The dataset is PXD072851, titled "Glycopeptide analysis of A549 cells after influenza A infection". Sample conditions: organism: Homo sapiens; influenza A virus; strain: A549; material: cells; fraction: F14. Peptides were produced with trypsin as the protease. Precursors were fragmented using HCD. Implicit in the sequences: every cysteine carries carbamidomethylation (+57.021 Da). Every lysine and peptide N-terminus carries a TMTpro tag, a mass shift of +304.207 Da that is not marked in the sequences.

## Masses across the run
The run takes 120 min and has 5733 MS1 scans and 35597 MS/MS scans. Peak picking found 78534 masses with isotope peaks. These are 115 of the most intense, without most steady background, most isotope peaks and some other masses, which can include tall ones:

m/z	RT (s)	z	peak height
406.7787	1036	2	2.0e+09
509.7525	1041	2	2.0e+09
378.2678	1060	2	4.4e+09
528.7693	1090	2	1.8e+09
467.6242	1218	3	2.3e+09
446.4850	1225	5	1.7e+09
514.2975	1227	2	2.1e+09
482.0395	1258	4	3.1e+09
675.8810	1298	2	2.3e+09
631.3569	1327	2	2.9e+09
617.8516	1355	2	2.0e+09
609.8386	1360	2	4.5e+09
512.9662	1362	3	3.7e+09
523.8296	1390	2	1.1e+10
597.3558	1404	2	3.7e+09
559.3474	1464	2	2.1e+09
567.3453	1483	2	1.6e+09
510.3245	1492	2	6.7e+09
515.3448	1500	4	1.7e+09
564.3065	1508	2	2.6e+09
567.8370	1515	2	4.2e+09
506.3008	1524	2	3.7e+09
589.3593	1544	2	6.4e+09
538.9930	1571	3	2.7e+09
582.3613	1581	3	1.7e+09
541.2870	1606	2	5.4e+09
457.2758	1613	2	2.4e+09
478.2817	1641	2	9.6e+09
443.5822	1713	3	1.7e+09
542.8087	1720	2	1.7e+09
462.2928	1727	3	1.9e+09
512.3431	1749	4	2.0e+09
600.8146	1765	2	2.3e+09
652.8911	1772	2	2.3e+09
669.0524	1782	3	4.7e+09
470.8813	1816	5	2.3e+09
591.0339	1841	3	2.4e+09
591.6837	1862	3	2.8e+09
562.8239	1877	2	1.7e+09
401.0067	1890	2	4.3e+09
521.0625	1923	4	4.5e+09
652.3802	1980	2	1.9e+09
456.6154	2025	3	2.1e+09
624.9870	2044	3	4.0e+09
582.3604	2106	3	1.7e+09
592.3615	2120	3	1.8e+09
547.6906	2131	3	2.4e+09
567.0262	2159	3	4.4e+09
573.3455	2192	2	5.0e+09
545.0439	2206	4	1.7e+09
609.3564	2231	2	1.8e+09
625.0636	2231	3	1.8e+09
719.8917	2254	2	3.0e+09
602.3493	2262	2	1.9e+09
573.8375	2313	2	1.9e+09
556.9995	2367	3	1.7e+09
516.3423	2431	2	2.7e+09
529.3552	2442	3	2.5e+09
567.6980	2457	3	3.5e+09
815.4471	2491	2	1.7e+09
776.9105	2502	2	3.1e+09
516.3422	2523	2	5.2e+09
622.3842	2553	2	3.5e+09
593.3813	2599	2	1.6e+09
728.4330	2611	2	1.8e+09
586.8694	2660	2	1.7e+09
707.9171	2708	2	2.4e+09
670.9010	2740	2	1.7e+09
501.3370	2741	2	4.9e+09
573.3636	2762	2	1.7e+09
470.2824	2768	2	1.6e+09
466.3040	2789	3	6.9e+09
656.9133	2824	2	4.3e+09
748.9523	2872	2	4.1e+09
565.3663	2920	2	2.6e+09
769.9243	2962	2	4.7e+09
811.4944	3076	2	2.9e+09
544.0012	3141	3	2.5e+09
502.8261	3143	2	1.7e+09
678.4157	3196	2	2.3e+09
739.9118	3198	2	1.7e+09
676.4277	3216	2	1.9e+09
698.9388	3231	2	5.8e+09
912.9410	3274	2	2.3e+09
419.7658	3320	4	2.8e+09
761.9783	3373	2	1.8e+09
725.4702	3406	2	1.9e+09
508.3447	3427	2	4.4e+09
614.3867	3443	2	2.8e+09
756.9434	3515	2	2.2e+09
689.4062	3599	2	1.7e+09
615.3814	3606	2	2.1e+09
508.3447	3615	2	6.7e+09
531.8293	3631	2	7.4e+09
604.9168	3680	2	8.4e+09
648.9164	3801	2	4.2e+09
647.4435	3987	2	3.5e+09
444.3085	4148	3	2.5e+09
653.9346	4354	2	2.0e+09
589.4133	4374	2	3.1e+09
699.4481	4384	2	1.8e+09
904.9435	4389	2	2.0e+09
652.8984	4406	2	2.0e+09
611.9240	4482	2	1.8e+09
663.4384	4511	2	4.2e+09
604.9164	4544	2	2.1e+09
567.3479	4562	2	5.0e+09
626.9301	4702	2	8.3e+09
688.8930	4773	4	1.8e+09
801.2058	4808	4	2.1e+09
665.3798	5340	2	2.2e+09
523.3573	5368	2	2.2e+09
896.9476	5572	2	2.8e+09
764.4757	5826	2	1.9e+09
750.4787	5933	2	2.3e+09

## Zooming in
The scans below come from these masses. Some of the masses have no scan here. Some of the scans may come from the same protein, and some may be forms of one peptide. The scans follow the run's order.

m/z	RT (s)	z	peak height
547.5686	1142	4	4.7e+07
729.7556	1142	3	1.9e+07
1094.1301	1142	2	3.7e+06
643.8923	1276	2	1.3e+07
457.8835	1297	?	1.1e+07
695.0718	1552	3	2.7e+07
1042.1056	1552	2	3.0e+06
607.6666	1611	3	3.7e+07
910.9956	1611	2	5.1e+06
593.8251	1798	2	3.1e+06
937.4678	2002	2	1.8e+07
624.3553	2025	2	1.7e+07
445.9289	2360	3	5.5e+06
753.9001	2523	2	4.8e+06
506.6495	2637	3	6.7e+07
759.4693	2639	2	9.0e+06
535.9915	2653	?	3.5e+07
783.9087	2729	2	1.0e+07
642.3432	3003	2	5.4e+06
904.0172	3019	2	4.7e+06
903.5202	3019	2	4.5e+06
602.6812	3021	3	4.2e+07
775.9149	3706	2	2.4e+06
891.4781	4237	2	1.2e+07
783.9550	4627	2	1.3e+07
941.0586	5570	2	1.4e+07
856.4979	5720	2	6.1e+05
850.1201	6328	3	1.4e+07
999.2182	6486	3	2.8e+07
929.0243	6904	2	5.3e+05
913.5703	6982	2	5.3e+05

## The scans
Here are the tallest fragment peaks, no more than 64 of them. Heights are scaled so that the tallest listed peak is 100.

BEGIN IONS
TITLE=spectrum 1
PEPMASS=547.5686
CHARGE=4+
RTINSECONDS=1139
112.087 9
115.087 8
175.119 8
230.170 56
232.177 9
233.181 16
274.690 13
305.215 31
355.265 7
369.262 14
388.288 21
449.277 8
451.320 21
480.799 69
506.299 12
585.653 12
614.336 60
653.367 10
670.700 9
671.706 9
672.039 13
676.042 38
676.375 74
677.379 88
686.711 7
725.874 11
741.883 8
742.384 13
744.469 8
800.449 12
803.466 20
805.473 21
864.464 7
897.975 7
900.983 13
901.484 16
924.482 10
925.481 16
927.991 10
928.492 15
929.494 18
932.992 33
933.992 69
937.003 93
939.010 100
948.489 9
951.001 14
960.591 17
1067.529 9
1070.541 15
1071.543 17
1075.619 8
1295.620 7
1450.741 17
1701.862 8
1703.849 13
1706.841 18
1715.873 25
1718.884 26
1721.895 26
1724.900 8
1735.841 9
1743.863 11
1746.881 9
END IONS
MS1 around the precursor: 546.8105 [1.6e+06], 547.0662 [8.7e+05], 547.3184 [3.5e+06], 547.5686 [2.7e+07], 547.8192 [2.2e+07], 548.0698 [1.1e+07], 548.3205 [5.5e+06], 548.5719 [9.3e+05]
What each peak is:
* 451.320 = y1
* 274.690 = y2++
* 960.591 = y6
* 480.799 = y6++
* 1075.619 = y7
* 1450.741 = y10
* 725.874 = y10++
* 369.262 = b1++
* 449.277 = b2++
* 506.299 = b3++
* 614.336 = b5++
* 744.469 = y4-NH3
* 112.087 = immonium R-NH3
* 305.215 = cleaved tag
Match: KCNTDQAGRPK - near certain
From: DNA replication licensing factor MCM5 (MCM5, P33992)

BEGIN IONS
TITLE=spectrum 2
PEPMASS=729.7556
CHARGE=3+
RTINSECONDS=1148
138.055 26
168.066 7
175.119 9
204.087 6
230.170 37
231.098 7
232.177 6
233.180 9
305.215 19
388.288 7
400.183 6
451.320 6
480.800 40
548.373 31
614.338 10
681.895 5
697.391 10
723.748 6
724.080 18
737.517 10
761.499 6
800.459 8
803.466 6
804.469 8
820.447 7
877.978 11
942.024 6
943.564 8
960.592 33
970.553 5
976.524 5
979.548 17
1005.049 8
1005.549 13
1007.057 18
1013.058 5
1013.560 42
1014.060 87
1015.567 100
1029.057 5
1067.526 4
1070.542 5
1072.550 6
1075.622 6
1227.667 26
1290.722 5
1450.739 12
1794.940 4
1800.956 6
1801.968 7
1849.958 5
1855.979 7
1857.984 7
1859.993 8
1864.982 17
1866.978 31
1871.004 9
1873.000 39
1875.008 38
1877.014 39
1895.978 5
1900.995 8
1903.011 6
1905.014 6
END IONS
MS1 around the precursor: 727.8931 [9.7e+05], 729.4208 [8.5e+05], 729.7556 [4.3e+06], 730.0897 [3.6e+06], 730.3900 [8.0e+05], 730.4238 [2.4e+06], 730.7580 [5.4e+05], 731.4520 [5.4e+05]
Same neutral mass as scan 1, at another charge and at about the same time. Recurring here: that scan's b5++, y1, y6, y6++, y7 and y10.
What each peak is:
* 451.320 = y1
* 548.373 = y2
* 761.499 = y4
* 960.592 = y6
* 480.800 = y6++
* 1075.622 = y7
* 1290.722 = y9
* 1450.739 = y10
* 737.517 = b1
* 1227.667 = b5
* 614.338 = b5++
* 820.447 = b9++
* 943.564 = y6-NH3
* 723.748 = parent-H2O+++
* 724.080 = parent-NH3+++
* 305.215 = cleaved tag
Match: KCNTDQAGRPK - near certain
From: DNA replication licensing factor MCM5 (MCM5, P33992)

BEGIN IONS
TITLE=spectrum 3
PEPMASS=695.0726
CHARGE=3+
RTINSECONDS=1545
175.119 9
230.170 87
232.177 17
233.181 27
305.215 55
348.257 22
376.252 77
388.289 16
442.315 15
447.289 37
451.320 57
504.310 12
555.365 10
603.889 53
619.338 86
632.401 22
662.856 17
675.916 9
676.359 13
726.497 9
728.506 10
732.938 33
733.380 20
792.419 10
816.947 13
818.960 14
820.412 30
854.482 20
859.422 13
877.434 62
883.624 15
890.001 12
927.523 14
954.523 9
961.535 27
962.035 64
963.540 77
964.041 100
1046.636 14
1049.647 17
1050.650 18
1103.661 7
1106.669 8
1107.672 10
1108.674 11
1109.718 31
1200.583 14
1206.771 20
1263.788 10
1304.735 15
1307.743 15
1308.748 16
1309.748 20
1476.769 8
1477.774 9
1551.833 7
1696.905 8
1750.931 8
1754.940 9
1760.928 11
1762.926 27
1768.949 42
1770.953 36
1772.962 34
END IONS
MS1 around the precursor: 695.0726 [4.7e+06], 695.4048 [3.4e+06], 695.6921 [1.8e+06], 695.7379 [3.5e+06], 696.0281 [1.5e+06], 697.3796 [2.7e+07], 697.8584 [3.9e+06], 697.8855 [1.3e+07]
What each peak is:
* 451.320 = y1
* 883.624 = y2
* 442.315 = y2++
* 1109.718 = y4
* 555.365 = y4++
* 1206.771 = y5
* 603.889 = y5++
* 1263.788 = y6
* 632.401 = y6++
* 675.916 = y7++
* 732.938 = y9++
* 818.960 = y11++
* 854.482 = y12++
* 376.252 = b1
* 447.289 = b2
* 504.310 = b3
* 619.338 = b4
* 676.359 = b5
* 733.380 = b6
* 820.412 = b7
* 877.434 = b8
* 1200.583 = b11
* 816.947 = b12++
* 859.422 = b8-H2O
* 348.257 = a1
* 792.419 = a7
* 305.215 = cleaved tag
Match: AAGDGGSGPPEKK - near certain
From: E3 ubiquitin-protein ligase BRE1B (RNF40, O75150)

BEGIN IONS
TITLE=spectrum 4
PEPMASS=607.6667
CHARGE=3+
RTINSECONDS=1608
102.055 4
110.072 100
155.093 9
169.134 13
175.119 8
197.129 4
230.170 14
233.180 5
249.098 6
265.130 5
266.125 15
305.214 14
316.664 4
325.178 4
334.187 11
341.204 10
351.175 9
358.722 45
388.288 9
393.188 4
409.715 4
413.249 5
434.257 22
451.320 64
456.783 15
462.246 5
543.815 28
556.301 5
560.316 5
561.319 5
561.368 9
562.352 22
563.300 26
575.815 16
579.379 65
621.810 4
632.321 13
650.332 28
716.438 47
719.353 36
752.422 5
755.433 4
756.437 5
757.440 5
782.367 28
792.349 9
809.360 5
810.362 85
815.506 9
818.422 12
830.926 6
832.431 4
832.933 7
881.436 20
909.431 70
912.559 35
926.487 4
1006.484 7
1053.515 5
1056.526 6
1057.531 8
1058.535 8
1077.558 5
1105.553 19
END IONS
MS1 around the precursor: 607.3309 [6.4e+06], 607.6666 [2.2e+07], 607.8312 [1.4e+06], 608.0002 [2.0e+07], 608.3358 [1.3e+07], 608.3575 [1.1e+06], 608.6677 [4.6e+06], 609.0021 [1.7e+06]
What each peak is:
* 451.320 = y1
* 579.379 = y2
* 716.438 = y3
* 358.722 = y3++
* 815.506 = y4
* 912.559 = y5
* 456.783 = y5++
* 434.257 = b1
* 563.300 = b2
* 650.332 = b3
* 810.362 = b4
* 909.431 = b5
* 1006.484 = b6
* 1105.553 = b7
* 621.810 = b8++
* 561.368 = y2-H2O
* 562.352 = y2-NH3
* 632.321 = b3-H2O
* 792.349 = b4-H2O
* 782.367 = a4
* 881.436 = a5
* 1077.558 = a7
* 169.134 = internal VP-CO
* 197.129 = internal VP
* 266.125 = internal HQ
* 334.187 = internal PVH
* 462.246 = internal PVHQ
* 102.055 = immonium E
* 110.072 = immonium H
* 305.214 = cleaved tag
Match: EESCVPVHQK - near certain
From: A-kinase anchor protein 1, mitochondrial (AKAP1, Q92667)

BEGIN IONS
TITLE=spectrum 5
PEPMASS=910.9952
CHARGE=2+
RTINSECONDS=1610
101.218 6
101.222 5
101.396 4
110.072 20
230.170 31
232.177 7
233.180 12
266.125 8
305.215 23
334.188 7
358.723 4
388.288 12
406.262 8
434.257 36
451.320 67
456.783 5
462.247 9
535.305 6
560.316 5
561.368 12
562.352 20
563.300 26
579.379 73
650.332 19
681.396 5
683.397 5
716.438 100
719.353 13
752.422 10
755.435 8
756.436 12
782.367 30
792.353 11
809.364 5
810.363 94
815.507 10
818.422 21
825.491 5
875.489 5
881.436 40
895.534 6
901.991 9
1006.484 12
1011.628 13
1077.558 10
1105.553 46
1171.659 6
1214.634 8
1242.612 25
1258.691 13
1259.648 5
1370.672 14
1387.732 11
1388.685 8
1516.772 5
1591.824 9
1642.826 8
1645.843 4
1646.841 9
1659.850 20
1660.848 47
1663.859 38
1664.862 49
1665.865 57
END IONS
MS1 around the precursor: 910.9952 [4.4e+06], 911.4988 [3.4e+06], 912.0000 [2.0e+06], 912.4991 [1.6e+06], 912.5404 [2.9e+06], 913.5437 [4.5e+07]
Same neutral mass as scan 4, in a different charge state and at about the same time. The peaks in common include scan 4's b4, b6, b7, y1, y2, y3, y4 and y5++.
What each peak is:
* 451.320 = y1
* 579.379 = y2
* 716.438 = y3
* 815.507 = y4
* 456.783 = y5++
* 1011.628 = y6
* 1171.659 = y7
* 1258.691 = y8
* 1387.732 = y9
* 434.257 = b1
* 563.300 = b2
* 650.332 = b3
* 810.363 = b4
* 1006.484 = b6
* 1105.553 = b7
* 1242.612 = b8
* 1370.672 = b9
* 561.368 = y2-H2O
* 562.352 = y2-NH3
* 895.534 = y5-NH3
* 792.353 = b4-H2O
* 406.262 = a1
* 535.305 = a2
* 782.367 = a4
* 1077.558 = a7
* 901.991 = parent-H2O++
* 266.125 = internal HQ
* 334.188 = internal PVH
* 462.247 = internal PVHQ
* 110.072 = immonium H
* 305.215 = cleaved tag
Match: EESCVPVHQK - near certain
From: A-kinase anchor protein 1, mitochondrial (AKAP1, Q92667)

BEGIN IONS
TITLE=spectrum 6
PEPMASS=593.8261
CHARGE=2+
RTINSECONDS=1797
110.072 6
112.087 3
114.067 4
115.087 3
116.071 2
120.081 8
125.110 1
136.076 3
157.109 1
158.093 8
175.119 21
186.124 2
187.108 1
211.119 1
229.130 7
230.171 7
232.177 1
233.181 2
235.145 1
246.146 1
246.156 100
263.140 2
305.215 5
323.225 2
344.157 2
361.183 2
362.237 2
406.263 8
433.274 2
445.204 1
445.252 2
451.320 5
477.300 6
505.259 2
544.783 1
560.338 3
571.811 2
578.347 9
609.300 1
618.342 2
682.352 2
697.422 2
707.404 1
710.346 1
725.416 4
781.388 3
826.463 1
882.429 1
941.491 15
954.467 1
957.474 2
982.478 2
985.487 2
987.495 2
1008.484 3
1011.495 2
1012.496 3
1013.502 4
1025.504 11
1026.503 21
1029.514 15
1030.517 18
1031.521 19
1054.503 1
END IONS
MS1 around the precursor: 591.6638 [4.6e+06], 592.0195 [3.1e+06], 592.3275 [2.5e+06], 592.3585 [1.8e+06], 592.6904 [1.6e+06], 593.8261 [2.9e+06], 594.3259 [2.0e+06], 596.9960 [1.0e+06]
What each peak is:
* 175.119 = y1
* 246.156 = y2
* 361.183 = y3
* 609.300 = y5
* 710.346 = y6
* 781.388 = y7
* 406.263 = b1
* 477.300 = b2
* 578.347 = b3
* 725.416 = b4
* 826.463 = b5
* 941.491 = b6
* 157.109 = y1-H2O
* 158.093 = y1-NH3
* 229.130 = y2-NH3
* 344.157 = y3-NH3
* 445.204 = y4-NH3
* 560.338 = b3-H2O
* 707.404 = b4-H2O
* 697.422 = a4
* 112.087 = immonium R-NH3
* 120.081 = immonium F
* 305.215 = cleaved tag
Match: TATFTDAR - near certain
From: ATP-binding cassette sub-family C member 4 (ABCC4, O15439)

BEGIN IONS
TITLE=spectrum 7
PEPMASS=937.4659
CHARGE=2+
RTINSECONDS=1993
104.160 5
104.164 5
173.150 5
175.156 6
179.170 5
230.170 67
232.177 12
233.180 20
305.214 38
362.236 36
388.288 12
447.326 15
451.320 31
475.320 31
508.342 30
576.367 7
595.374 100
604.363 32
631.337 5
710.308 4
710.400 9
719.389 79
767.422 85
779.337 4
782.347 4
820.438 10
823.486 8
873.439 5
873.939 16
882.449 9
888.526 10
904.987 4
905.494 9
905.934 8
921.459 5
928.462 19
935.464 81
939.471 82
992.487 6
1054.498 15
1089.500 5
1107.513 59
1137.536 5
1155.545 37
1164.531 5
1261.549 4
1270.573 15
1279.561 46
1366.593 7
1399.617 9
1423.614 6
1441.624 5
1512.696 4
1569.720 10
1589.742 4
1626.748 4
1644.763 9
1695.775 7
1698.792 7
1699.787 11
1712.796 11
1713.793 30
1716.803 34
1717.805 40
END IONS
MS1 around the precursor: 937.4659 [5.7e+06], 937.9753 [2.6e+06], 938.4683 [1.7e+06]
What each peak is:
* 451.320 = y1
* 508.342 = y2
* 595.374 = y3
* 710.400 = y4
* 767.422 = y5
* 882.449 = y6
* 939.471 = y7
* 1054.498 = y8
* 1155.545 = y9
* 1270.573 = y10
* 1399.617 = y11
* 1512.696 = y12
* 362.236 = b1
* 475.320 = b2
* 604.363 = b3
* 719.389 = b4
* 820.438 = b5
* 935.464 = b6
* 992.487 = b7
* 1107.513 = b8
* 1164.531 = b9
* 1279.561 = b10
* 1366.593 = b11
* 1423.614 = b12
* 921.459 = y7-H2O
* 1137.536 = y9-H2O
* 1089.500 = b8-H2O
* 1261.549 = b10-H2O
* 447.326 = a2
* 576.367 = a3
* 928.462 = parent-H2O++
* 305.214 = cleaved tag
Match: GLEDTDGDGDSGK - near certain
From: ATP-dependent RNA helicase DDX51 (DDX51, Q8N8A6)

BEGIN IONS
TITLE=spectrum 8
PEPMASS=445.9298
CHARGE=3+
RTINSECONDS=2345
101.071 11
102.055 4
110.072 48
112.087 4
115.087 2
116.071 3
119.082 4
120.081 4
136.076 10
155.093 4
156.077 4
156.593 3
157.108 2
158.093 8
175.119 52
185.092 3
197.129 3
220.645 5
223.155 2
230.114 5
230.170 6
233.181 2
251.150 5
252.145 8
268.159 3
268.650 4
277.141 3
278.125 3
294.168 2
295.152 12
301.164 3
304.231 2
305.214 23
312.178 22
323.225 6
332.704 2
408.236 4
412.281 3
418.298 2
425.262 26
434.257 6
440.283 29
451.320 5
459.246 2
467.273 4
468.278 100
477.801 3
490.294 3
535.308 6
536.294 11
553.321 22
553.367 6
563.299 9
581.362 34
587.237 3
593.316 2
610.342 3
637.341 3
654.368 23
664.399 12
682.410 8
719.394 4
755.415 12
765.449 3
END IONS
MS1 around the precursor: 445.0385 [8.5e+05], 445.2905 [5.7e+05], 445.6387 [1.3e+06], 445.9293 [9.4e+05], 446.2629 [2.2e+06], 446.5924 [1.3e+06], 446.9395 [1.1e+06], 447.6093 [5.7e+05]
What each peak is:
* 175.119 = y1
* 312.178 = y2
* 156.593 = y2++
* 425.262 = y3
* 553.321 = y4
* 654.368 = y5
* 755.415 = y6
* 468.278 = b1
* 581.362 = b2
* 682.410 = b3
* 157.108 = y1-H2O
* 158.093 = y1-NH3
* 294.168 = y2-H2O
* 295.152 = y2-NH3
* 408.236 = y3-NH3
* 535.308 = y4-H2O
* 536.294 = y4-NH3
* 268.650 = y4-NH3++
* 637.341 = y5-NH3
* 664.399 = b3-H2O
* 765.449 = b4-H2O
* 440.283 = a1
* 553.367 = a2
* 223.155 = internal LH-CO
* 230.114 = internal TQ
* 251.150 = internal LH
* 101.071 = immonium Q
* 110.072 = immonium H
* 112.087 = immonium R-NH3
* 136.076 = immonium Y
* 305.214 = cleaved tag
Match: YLTTQLHR - near certain
From: Cytosolic endo-beta-N-acetylglucosaminidase (ENGASE, Q8NFI3)

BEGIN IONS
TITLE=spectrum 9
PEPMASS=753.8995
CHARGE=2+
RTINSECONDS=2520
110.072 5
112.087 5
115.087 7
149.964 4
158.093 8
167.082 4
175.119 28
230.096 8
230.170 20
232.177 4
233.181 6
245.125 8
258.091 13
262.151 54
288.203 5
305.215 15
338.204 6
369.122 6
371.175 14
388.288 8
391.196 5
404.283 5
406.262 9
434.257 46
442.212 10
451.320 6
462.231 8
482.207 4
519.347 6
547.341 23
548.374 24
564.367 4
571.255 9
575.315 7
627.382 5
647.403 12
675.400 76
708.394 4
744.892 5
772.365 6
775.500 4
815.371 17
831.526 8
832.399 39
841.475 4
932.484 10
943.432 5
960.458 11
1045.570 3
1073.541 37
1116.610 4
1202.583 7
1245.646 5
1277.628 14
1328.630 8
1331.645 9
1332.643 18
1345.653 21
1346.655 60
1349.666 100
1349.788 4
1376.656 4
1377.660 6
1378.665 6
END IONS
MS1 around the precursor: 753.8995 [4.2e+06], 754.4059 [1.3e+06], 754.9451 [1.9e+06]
What each peak is:
* 175.119 = y1
* 262.151 = y2
* 391.196 = y3
* 462.231 = y4
* 575.315 = y5
* 832.399 = y7
* 960.458 = y8
* 1073.541 = y9
* 434.257 = b1
* 547.341 = b2
* 675.400 = b3
* 932.484 = b5
* 1045.570 = b6
* 1116.610 = b7
* 1245.646 = b8
* 158.093 = y1-NH3
* 245.125 = y2-NH3
* 815.371 = y7-NH3
* 943.432 = y8-NH3
* 406.262 = a1
* 519.347 = a2
* 647.403 = a3
* 744.892 = parent-H2O++
* 230.096 = internal PC-CO
* 258.091 = internal PC
* 371.175 = internal PCL
* 442.212 = internal PCLA
* 571.255 = internal PCLAE
* 112.087 = immonium R-NH3
* 305.215 = cleaved tag
Match: EIQPCLAESR - near certain
From: E3 ubiquitin-protein ligase BRE1B (RNF40, O75150)

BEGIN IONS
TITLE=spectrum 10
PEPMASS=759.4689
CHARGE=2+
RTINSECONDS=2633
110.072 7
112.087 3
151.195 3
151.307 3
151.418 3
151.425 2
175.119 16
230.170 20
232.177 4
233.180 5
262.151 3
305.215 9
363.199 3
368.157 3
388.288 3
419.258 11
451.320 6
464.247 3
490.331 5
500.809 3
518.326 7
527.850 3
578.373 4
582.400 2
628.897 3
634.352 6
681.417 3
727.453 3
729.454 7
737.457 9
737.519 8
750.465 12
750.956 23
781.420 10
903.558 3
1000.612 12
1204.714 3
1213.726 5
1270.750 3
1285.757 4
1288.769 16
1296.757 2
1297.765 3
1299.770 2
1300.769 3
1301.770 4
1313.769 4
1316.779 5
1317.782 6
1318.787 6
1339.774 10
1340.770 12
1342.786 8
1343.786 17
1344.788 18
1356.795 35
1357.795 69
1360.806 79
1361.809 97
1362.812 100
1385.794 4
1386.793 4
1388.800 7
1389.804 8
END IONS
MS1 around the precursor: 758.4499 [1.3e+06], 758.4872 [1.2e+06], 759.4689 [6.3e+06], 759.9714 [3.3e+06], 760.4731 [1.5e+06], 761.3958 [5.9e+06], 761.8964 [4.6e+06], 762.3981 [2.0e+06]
What each peak is:
* 175.119 = y1
* 262.151 = y2
* 363.199 = y3
* 464.247 = y4
* 634.352 = y6
* 781.420 = y7
* 737.519 = b1
* 527.850 = b4++
* 578.373 = b5++
* 628.897 = b6++
* 750.465 = parent-H2O++
* 750.956 = parent-NH3++
* 112.087 = immonium R-NH3
* 305.215 = cleaved tag
Match: KFGLTTSR - very likely
From: DNA replication licensing factor MCM5 (MCM5, P33992)

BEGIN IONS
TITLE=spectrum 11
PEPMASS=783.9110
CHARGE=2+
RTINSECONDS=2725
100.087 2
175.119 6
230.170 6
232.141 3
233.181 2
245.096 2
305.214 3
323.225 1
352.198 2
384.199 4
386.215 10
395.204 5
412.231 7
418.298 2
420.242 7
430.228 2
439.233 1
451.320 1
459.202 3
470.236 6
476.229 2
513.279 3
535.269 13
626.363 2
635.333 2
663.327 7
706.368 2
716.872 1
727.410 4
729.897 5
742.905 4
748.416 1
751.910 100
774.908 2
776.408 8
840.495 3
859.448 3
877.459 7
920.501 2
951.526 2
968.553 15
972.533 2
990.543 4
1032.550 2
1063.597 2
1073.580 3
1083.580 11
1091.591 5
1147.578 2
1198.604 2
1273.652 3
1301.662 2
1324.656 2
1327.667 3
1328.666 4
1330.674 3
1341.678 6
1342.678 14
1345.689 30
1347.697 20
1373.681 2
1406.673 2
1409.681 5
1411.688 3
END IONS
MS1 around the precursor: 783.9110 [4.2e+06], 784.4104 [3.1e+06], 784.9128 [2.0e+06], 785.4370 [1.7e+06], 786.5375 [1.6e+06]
What each peak is:
* 175.119 = y1
* 232.141 = y2
* 476.229 = y4
* 1032.550 = y9
* 1147.578 = y10
* 420.242 = b1
* 535.269 = b2
* 663.327 = b3
* 776.408 = b4
* 877.459 = b5
* 990.543 = b6
* 1091.591 = b7
* 412.231 = y4-CH4SO
* 459.202 = y4-NH3
* 513.279 = y5-CH4SO
* 626.363 = y6-CH4SO
* 727.410 = y7-CH4SO
* 840.495 = y8-CH4SO
* 968.553 = y9-CH4SO
* 1083.580 = y10-CH4SO
* 859.448 = b5-H2O
* 972.533 = b6-H2O
* 1073.580 = b7-H2O
* 635.333 = a3
* 748.416 = a4
* 1063.597 = a7
* 751.910 = parent-CH4SO++
* 774.908 = parent-H2O++
* 305.214 = cleaved tag
Match: DDQLTLTPM[Oxidation]GR - near certain
From: ATP-dependent RNA helicase DHX33 (DHX33, Q9H6R0)

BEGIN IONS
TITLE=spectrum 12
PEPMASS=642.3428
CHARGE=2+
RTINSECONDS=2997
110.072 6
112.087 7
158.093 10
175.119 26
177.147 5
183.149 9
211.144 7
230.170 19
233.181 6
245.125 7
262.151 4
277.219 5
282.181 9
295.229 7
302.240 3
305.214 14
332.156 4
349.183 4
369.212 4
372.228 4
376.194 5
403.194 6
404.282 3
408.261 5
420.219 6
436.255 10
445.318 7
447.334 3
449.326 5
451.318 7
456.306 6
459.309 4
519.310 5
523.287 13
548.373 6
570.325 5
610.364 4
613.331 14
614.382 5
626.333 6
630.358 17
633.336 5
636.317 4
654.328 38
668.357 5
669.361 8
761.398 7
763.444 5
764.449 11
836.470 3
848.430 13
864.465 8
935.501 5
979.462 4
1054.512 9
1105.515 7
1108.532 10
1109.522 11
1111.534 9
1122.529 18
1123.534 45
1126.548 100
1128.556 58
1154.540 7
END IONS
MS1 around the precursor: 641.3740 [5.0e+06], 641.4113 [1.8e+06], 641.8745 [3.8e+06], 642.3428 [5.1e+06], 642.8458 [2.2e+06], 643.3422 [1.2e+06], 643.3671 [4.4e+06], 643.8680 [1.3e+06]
What each peak is:
* 175.119 = y1
* 262.151 = y2
* 349.183 = y3
* 420.219 = y4
* 630.358 = y6
* 761.398 = y7
* 848.430 = y8
* 436.255 = b1
* 523.287 = b2
* 654.328 = b3
* 864.465 = b5
* 935.501 = b6
* 158.093 = y1-NH3
* 245.125 = y2-NH3
* 332.156 = y3-NH3
* 403.194 = y4-NH3
* 613.331 = y6-NH3
* 636.317 = b3-H2O
* 408.261 = a1
* 626.333 = a3
* 836.470 = a5
* 633.336 = parent-H2O++
* 282.181 = internal PIA
* 369.212 = internal PIAS
* 112.087 = immonium R-NH3
* 305.214 = cleaved tag
Match: MSMPIASSR - near certain
From: ATP-dependent RNA helicase DHX33 (DHX33, Q9H6R0)

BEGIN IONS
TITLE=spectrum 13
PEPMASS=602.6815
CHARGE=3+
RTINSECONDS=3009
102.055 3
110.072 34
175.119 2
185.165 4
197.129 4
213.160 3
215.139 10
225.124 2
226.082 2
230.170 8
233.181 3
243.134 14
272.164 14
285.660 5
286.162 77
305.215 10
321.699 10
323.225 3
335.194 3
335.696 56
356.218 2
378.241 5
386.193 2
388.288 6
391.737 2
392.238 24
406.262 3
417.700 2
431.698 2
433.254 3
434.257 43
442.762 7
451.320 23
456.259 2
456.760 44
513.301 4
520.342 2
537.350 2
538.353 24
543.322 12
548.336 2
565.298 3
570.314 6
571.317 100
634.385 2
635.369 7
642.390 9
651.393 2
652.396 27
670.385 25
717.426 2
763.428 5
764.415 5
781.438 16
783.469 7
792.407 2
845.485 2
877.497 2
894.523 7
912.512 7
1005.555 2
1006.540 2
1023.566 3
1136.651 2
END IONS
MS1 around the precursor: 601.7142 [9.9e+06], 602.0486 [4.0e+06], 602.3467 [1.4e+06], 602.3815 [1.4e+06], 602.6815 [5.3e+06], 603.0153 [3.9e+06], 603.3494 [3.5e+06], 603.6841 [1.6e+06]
What each peak is:
* 451.320 = y1
* 538.353 = y2
* 652.396 = y3
* 781.438 = y4
* 894.523 = y5
* 1023.566 = y6
* 1136.651 = y7
* 434.257 = b1
* 571.317 = b2
* 286.162 = b2++
* 670.385 = b3
* 335.696 = b3++
* 783.469 = b4
* 392.238 = b4++
* 912.512 = b5
* 456.760 = b5++
* 513.301 = b6++
* 520.342 = y2-H2O
* 634.385 = y3-H2O
* 635.369 = y3-NH3
* 763.428 = y4-H2O
* 764.415 = y4-NH3
* 877.497 = y5-NH3
* 1005.555 = y6-H2O
* 1006.540 = y6-NH3
* 406.262 = a1
* 543.322 = a2
* 642.390 = a3
* 185.165 = internal VL-CO
* 213.160 = internal VL
* 215.139 = internal LE-CO
* 225.124 = internal LE-H2O
* 243.134 = internal LE
* 356.218 = internal LEL
* 102.055 = immonium E
* 110.072 = immonium H
* 305.215 = cleaved tag
Match: EHVLELENSK - near certain
From: A-kinase anchor protein 1, mitochondrial (AKAP1, Q92667)

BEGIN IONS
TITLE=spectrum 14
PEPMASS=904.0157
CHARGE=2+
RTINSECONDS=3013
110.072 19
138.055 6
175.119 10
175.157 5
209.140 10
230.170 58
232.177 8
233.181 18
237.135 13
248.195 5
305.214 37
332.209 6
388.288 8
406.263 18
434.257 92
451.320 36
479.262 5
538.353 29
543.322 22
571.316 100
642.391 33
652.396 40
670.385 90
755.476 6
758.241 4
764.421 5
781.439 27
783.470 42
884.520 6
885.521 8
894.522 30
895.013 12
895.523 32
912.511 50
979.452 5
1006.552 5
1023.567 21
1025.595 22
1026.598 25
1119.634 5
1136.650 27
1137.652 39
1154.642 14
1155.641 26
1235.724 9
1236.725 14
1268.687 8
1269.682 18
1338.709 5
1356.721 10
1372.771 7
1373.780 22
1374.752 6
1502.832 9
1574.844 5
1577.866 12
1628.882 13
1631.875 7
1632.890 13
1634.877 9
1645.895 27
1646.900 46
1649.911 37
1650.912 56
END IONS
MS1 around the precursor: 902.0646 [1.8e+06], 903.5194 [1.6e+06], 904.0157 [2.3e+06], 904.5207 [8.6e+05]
What each peak is:
* 451.320 = y1
* 538.353 = y2
* 652.396 = y3
* 781.439 = y4
* 894.522 = y5
* 1023.567 = y6
* 1136.650 = y7
* 1235.724 = y8
* 1372.771 = y9
* 434.257 = b1
* 571.316 = b2
* 670.385 = b3
* 783.470 = b4
* 912.511 = b5
* 1025.595 = b6
* 1154.642 = b7
* 1268.687 = b8
* 406.263 = a1
* 543.322 = a2
* 642.391 = a3
* 755.476 = a4
* 884.520 = a5
* 209.140 = internal HV-CO
* 237.135 = internal HV
* 479.262 = internal HVLE
* 110.072 = immonium H
* 305.214 = cleaved tag
* 885.521 = a5 iso1
* 895.523 = y5 iso1
* 1026.598 = b6 iso1
* 1137.652 = y7 iso1
* 1155.641 = b7 iso1
* 1236.725 = y8 iso1
* 1269.682 = b8 iso1
* 1373.780 = y9 iso1
Match: EHVLELENSK as its M+1 isotope - near certain
From: A-kinase anchor protein 1, mitochondrial (AKAP1, Q92667)

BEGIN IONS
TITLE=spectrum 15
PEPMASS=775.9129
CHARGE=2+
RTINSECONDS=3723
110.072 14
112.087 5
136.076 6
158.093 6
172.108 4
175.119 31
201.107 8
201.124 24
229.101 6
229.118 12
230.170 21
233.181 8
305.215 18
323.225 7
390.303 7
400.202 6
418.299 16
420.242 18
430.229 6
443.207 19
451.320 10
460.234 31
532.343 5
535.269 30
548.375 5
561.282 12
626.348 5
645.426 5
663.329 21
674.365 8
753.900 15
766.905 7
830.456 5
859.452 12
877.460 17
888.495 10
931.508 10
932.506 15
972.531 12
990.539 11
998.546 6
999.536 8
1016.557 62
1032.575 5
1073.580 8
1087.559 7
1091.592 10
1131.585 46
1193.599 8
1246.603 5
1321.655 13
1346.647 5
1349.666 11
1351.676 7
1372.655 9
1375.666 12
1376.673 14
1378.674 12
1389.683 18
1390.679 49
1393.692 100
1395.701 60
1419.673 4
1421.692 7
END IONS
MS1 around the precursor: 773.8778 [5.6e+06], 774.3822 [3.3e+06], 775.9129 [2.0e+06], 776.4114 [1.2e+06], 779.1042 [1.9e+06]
Against scan 11, the neutral mass is about 16.00 Da lighter. Shared peaks include scan 11's b1, b2, b3, b5, b6, b7 and y1. Shifted by that mass: that scan's y4 to 460.234, y9 to 1016.557, y10 to 1131.585.
What each peak is:
* 175.119 = y1
* 460.234 = y4
* 561.282 = y5
* 674.365 = y6
* 888.495 = y8
* 1016.557 = y9
* 1131.585 = y10
* 420.242 = b1
* 535.269 = b2
* 663.329 = b3
* 877.460 = b5
* 990.539 = b6
* 1091.592 = b7
* 158.093 = y1-NH3
* 443.207 = y4-NH3
* 998.546 = y9-H2O
* 999.536 = y9-NH3
* 859.452 = b5-H2O
* 972.531 = b6-H2O
* 1073.580 = b7-H2O
* 766.905 = parent-H2O++
* 112.087 = immonium R-NH3
* 305.215 = cleaved tag
Match: DDQLTLTPMGR - near certain
From: ATP-dependent RNA helicase DHX33 (DHX33, Q9H6R0)

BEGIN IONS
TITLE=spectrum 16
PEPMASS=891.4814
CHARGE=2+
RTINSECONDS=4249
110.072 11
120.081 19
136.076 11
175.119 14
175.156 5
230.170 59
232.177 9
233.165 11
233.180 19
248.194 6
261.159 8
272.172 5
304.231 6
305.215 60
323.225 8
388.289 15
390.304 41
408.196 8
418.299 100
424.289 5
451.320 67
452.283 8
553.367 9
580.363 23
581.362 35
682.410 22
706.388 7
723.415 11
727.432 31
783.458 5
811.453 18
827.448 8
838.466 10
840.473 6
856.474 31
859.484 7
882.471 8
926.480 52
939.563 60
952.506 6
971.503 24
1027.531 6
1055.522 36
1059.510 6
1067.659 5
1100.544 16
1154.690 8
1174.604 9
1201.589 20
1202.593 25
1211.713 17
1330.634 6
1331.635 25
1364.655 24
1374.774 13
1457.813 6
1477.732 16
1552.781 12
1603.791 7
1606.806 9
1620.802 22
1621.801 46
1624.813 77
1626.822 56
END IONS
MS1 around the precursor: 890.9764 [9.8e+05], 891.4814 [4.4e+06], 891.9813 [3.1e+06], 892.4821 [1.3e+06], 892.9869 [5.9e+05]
What each peak is:
* 451.320 = y1
* 580.363 = y2
* 727.432 = y3
* 856.474 = y4
* 971.503 = y5
* 1100.544 = y6
* 1201.589 = y7
* 1364.655 = y8
* 418.299 = b1
* 581.362 = b2
* 682.410 = b3
* 811.453 = b4
* 926.480 = b5
* 1055.522 = b6
* 1202.593 = b7
* 1331.635 = b8
* 838.466 = y4-H2O
* 390.304 = a1
* 553.367 = a2
* 783.458 = a4
* 1027.531 = a6
* 1174.604 = a7
* 882.471 = parent-H2O++
* 120.081 = immonium F
* 136.076 = immonium Y
* 305.215 = cleaved tag
Match: LYTEDEFEK - near certain
From: ATP-dependent RNA helicase DHX33 (DHX33, Q9H6R0)

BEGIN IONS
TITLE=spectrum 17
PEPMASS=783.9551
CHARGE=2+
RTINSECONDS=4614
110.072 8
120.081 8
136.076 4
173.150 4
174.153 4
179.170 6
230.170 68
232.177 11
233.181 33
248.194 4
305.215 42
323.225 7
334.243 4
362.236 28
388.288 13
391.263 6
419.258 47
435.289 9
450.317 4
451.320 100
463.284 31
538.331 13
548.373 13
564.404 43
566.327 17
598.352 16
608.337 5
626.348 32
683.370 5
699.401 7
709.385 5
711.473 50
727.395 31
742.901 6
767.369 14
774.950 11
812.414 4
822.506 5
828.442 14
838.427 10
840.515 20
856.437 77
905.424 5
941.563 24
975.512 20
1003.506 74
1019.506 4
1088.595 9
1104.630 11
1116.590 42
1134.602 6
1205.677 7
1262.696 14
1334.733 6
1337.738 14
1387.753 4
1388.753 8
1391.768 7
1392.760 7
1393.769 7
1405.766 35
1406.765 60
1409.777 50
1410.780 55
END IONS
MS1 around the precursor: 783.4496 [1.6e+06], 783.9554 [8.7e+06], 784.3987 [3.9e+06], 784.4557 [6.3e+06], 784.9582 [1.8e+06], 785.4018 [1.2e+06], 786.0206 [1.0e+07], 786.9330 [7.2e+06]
What each peak is:
* 451.320 = y1
* 564.404 = y2
* 711.473 = y3
* 840.515 = y4
* 941.563 = y5
* 1104.630 = y6
* 1205.677 = y7
* 362.236 = b1
* 463.284 = b2
* 626.348 = b3
* 727.395 = b4
* 856.437 = b5
* 1003.506 = b6
* 1116.590 = b7
* 822.506 = y4-H2O
* 608.337 = b3-H2O
* 709.385 = b4-H2O
* 838.427 = b5-H2O
* 334.243 = a1
* 435.289 = a2
* 598.352 = a3
* 699.401 = a4
* 828.442 = a5
* 975.512 = a6
* 1088.595 = a7
* 774.950 = parent-H2O++
* 120.081 = immonium F
* 136.076 = immonium Y
* 305.215 = cleaved tag
Match: GTYTEFLK - near certain
From: ATP-binding cassette sub-family C member 4 (ABCC4, O15439)

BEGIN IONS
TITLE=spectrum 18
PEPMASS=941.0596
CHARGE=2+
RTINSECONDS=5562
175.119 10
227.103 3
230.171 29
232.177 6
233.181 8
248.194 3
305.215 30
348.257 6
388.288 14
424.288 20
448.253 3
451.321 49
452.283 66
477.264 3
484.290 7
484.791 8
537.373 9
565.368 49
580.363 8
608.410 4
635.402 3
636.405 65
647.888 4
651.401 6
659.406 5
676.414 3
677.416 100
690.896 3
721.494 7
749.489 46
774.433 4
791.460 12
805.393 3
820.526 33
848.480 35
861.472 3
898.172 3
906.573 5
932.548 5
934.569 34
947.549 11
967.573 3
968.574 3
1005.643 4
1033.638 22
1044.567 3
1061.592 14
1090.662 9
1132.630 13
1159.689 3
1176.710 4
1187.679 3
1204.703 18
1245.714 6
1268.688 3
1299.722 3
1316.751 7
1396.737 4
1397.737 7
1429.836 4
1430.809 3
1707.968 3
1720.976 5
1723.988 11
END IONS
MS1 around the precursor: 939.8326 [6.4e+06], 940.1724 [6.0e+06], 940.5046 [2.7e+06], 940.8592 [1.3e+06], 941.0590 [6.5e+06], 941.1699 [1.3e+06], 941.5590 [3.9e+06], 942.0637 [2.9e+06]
What each peak is:
* 451.321 = y1
* 580.363 = y2
* 677.416 = y3
* 791.460 = y4
* 848.480 = y5
* 947.549 = y6
* 1061.592 = y7
* 1132.630 = y8
* 1245.714 = y9
* 1316.751 = y10
* 1429.836 = y11
* 452.283 = b1
* 565.368 = b2
* 636.405 = b3
* 749.489 = b4
* 820.526 = b5
* 934.569 = b6
* 1033.638 = b7
* 1090.662 = b8
* 1204.703 = b9
* 1430.809 = b11
* 659.406 = y3-H2O
* 774.433 = y4-NH3
* 1044.567 = y7-NH3
* 1299.722 = y10-NH3
* 1187.679 = b9-NH3
* 424.288 = a1
* 537.373 = a2
* 608.410 = a3
* 721.494 = a4
* 906.573 = a6
* 1005.643 = a7
* 1176.710 = a9
* 932.548 = parent-NH3++
* 227.103 = internal PE
* 305.215 = cleaved tag
Match: FIALANVGNPEK - near certain
From: CWF19-like protein 1 (CWF19L1, Q69YN2)

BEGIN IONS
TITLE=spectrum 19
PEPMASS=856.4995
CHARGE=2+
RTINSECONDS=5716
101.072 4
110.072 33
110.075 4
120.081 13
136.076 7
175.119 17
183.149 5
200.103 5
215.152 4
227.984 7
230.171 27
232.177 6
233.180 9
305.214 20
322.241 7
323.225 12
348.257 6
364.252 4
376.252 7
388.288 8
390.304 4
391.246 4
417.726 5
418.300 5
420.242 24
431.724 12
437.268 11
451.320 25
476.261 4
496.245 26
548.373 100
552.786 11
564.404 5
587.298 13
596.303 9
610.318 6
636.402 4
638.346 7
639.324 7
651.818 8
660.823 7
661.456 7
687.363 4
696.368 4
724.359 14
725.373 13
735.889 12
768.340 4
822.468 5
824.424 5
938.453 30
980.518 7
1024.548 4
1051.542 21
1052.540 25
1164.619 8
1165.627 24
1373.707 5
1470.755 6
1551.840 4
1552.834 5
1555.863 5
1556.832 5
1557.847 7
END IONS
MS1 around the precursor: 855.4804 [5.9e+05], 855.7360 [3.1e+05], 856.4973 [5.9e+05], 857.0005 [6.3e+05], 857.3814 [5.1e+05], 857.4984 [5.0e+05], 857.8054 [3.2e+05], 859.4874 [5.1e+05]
What each peak is:
* 451.320 = y1
* 548.373 = y2
* 661.456 = y3
* 420.242 = b1
* 610.318 = b2
* 724.359 = b3
* 938.453 = b5
* 1051.542 = b6
* 1164.619 = b7
* 696.368 = a3
* 305.214 = cleaved tag
* 1052.540 = b6 iso1
Match: DW[Trp->Kynurenin]NVDLIPK - very likely
From: Rab GDP dissociation inhibitor beta (GDI2, P50395) (or a close relative)

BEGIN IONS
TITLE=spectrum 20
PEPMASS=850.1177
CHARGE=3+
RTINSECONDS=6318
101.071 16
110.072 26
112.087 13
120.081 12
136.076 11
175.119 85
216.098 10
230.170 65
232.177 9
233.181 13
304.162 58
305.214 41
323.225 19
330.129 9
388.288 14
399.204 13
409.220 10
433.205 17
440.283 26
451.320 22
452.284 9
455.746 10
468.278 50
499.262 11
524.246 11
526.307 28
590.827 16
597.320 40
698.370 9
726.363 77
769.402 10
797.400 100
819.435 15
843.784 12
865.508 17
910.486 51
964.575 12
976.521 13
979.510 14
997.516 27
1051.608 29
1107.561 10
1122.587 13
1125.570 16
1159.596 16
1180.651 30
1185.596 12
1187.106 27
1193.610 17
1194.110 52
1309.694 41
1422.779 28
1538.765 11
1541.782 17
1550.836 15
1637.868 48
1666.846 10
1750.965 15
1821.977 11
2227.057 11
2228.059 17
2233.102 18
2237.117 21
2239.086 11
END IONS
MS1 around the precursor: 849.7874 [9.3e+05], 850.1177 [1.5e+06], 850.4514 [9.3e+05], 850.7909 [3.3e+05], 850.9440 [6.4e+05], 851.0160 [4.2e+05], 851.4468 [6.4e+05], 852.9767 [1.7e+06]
What each peak is:
* 175.119 = y1
* 304.162 = y2
* 433.205 = y3
* 865.508 = y4
* 964.575 = y5
* 1051.608 = y6
* 526.307 = y6++
* 1180.651 = y7
* 590.827 = y7++
* 1309.694 = y8
* 1422.779 = y9
* 1550.836 = y10
* 1637.868 = y11
* 819.435 = y11++
* 1750.965 = y12
* 1821.977 = y13
* 468.278 = b1
* 597.320 = b2
* 726.363 = b3
* 797.400 = b4
* 910.486 = b5
* 997.516 = b6
* 1125.570 = b7
* 979.510 = b6-H2O
* 1107.561 = b7-H2O
* 440.283 = a1
* 698.370 = a3
* 769.402 = a4
* 843.784 = parent-H2O+++
* 216.098 = internal SQ
* 330.129 = internal EEA
* 101.071 = immonium Q
* 112.087 = immonium R-NH3
* 136.076 = immonium Y
* 305.214 = cleaved tag
Match: YEEALSQLEESVKEER as its M+1 isotope - near certain
From: ATP-dependent RNA helicase DDX51 (DDX51, Q8N8A6)

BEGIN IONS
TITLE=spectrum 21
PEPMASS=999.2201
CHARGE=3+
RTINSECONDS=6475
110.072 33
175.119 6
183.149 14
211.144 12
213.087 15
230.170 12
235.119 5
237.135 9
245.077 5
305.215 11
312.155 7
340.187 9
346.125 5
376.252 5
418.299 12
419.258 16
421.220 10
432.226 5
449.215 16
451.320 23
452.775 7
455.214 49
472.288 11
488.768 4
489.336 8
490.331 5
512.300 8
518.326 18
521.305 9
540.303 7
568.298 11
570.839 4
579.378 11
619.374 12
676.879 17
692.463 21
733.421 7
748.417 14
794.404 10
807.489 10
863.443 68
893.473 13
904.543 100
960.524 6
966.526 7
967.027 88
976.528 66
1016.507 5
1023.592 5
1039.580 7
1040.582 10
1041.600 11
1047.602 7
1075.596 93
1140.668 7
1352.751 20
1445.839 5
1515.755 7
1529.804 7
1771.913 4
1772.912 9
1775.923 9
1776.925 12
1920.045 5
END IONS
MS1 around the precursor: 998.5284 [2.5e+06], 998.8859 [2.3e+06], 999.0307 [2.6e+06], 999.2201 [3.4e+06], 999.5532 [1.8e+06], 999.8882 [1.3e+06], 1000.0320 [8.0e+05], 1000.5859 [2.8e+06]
What each peak is:
* 451.320 = y1
* 579.378 = y2
* 692.463 = y3
* 807.489 = y4
* 904.543 = y5
* 452.775 = y5++
* 1041.600 = y6
* 521.305 = y6++
* 1140.668 = y7
* 570.839 = y7++
* 1352.751 = y9
* 676.879 = y9++
* 733.421 = y10++
* 1920.045 = y14
* 960.524 = y14++
* 419.258 = b1
* 518.326 = b2
* 619.374 = b3
* 748.417 = b4
* 863.443 = b5
* 976.528 = b6
* 1075.596 = b7
* 1529.804 = b11
* 1023.592 = y6-H2O
* 512.300 = y6-H2O++
* 490.331 = a2
* 1047.602 = a7
* 183.149 = internal PI-CO
* 211.144 = internal PI
* 213.087 = internal PD
* 235.119 = internal HP
* 237.135 = internal VH
* 245.077 = internal ED
* 312.155 = internal PDV
* 340.187 = internal PIE
* 346.125 = internal TED
* 449.215 = internal PDVH
* 455.214 = internal PIED
* 568.298 = internal PIEDI
* 110.072 = immonium H
* 305.215 = cleaved tag
Match: NVTEDLVPIEDIPDVHPDLQK as its M+1 isotope - near certain
From: ATP-dependent RNA helicase DDX51 (DDX51, Q8N8A6)

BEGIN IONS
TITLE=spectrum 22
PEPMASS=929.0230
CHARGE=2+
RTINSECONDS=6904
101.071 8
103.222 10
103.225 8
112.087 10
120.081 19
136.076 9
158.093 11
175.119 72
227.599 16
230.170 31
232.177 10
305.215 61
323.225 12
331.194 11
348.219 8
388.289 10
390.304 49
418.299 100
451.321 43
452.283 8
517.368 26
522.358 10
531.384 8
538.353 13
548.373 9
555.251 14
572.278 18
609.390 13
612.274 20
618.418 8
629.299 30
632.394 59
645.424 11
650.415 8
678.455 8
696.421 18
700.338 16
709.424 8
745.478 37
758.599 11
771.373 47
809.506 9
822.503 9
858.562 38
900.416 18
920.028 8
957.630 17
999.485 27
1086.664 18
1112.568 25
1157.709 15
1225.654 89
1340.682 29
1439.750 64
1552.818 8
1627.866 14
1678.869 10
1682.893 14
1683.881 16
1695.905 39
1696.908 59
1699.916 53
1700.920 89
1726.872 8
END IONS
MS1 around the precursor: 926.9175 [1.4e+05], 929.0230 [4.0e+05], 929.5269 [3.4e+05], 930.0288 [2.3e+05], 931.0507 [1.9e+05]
What each peak is:
* 175.119 = y1
* 572.278 = y5
* 629.299 = y6
* 700.338 = y7
* 771.373 = y8
* 900.416 = y9
* 999.485 = y10
* 1112.568 = y11
* 1225.654 = y12
* 1340.682 = y13
* 1439.750 = y14
* 418.299 = b1
* 517.368 = b2
* 632.394 = b3
* 745.478 = b4
* 858.562 = b5
* 957.630 = b6
* 1086.664 = b7
* 1157.709 = b8
* 158.093 = y1-NH3
* 555.251 = y5-NH3
* 612.274 = y6-NH3
* 390.304 = a1
* 101.071 = immonium Q
* 112.087 = immonium R-NH3
* 305.215 = cleaved tag
Match: IVDLLVEAAGPGQDR - near certain
From: Cytosolic endo-beta-N-acetylglucosaminidase (ENGASE, Q8NFI3)

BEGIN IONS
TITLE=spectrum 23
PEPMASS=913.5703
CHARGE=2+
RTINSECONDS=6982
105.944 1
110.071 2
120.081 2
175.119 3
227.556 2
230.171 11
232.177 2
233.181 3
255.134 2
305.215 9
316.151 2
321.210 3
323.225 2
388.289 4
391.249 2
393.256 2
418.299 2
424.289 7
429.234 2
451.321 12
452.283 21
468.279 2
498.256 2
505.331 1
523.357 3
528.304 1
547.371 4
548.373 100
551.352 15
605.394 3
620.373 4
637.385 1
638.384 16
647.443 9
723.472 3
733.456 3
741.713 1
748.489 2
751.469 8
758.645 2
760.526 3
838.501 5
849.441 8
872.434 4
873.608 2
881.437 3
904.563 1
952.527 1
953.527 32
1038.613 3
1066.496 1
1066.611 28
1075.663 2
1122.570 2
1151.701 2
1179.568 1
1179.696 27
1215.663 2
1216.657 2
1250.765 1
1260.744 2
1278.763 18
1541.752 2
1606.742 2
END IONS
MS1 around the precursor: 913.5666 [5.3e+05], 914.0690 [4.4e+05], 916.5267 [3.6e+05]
What each peak is:
* 451.321 = y1
* 548.373 = y2
* 647.443 = y3
* 760.526 = y4
* 873.608 = y5
* 1075.663 = y7
* 452.283 = b1
* 551.352 = b2
* 638.384 = b3
* 751.469 = b4
* 838.501 = b5
* 953.527 = b6
* 1066.611 = b7
* 1179.696 = b8
* 1278.763 = b9
* 620.373 = b3-H2O
* 733.456 = b4-H2O
* 1260.744 = b9-H2O
* 424.289 = a1
* 523.357 = a2
* 723.472 = a4
* 1038.613 = a7
* 1151.701 = a8
* 1250.765 = a9
* 904.563 = parent-H2O++
* 316.151 = internal ISD
* 429.234 = internal ISDL
* 120.081 = immonium F
* 305.215 = cleaved tag
Match: FVSISDLLVPK - near certain
From: Rab GDP dissociation inhibitor beta (GDI2, P50395)

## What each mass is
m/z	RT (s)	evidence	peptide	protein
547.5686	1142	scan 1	KCNTDQAGRPK	MCM5
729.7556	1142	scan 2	KCNTDQAGRPK	MCM5
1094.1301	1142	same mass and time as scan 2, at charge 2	KCNTDQAGRPK	MCM5
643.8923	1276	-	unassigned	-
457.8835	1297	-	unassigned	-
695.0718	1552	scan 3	AAGDGGSGPPEKK	RNF40
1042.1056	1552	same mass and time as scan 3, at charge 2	AAGDGGSGPPEKK	RNF40
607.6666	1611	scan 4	EESCVPVHQK	AKAP1
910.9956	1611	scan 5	EESCVPVHQK	AKAP1
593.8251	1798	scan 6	TATFTDAR	ABCC4
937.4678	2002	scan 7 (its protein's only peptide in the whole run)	GLEDTDGDGDSGK	DDX51 (rests on one peptide)
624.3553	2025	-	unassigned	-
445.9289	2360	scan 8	YLTTQLHR	ENGASE
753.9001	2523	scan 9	EIQPCLAESR	RNF40
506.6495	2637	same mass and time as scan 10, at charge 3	KFGLTTSR	MCM5
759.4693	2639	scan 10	KFGLTTSR	MCM5
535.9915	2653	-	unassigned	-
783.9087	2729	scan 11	DDQLTLTPM[Oxidation]GR	DHX33
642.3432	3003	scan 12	MSMPIASSR	DHX33
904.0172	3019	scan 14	EHVLELENSK as its M+1 isotope	AKAP1
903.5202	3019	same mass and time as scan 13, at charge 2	EHVLELENSK	AKAP1
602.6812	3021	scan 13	EHVLELENSK	AKAP1
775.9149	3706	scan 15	DDQLTLTPMGR	DHX33
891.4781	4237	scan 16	LYTEDEFEK	DHX33
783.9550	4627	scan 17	GTYTEFLK	ABCC4
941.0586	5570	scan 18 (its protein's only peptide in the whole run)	FIALANVGNPEK	CWF19L1 (rests on one peptide)
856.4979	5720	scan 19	DW[Trp->Kynurenin]NVDLIPK	GDI2 (or a close relative)
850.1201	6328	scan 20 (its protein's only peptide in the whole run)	YEEALSQLEESVKEER as its M+1 isotope	DDX51 (rests on one peptide)
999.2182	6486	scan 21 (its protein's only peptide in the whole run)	NVTEDLVPIEDIPDVHPDLQK as its M+1 isotope	DDX51 (rests on one peptide)
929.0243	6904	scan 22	IVDLLVEAAGPGQDR	ENGASE
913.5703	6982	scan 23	FVSISDLLVPK	GDI2

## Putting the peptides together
- Scans 1, 2 and 10: 2 peptides of DNA replication licensing factor MCM5 (MCM5, P33992). These scans cover residues 196-206 and 273-280 of its 734 residues.
- Scans 3 and 9: 2 peptides of E3 ubiquitin-protein ligase BRE1B (RNF40, O75150). These scans cover residues 9-21 and 886-895 of its 1001 residues.
- Scans 4, 5, 13 and 14: 2 peptides of A-kinase anchor protein 1, mitochondrial (AKAP1, Q92667). These scans cover residues 223-232 and 386-395 of its 903 residues.
- Scans 6 and 17: 2 peptides of ATP-binding cassette sub-family C member 4 (ABCC4, O15439). These scans cover residues 265-272 and 615-622 of its 1325 residues.
- Scans 7, 20 and 21: 3 peptides of ATP-dependent RNA helicase DDX51 (DDX51, Q8N8A6). These scans cover residues 191-211, 460-472 and 646-661 of its 666 residues.
- Scans 8 and 22: 2 peptides of Cytosolic endo-beta-N-acetylglucosaminidase (ENGASE, Q8NFI3). These scans cover residues 254-261 and 697-711 of its 743 residues.
- Scans 11, 12, 15 and 16: 3 peptides of ATP-dependent RNA helicase DHX33 (DHX33, Q9H6R0). These scans cover residues 417-425, 485-495 and 606-614 of its 707 residues.
- Scans 19 and 23: 2 peptides of Rab GDP dissociation inhibitor beta (GDI2, P50395). These scans cover residues 71-79 and 380-390 of its 445 residues. 1 of the peptides could also come from a close relative.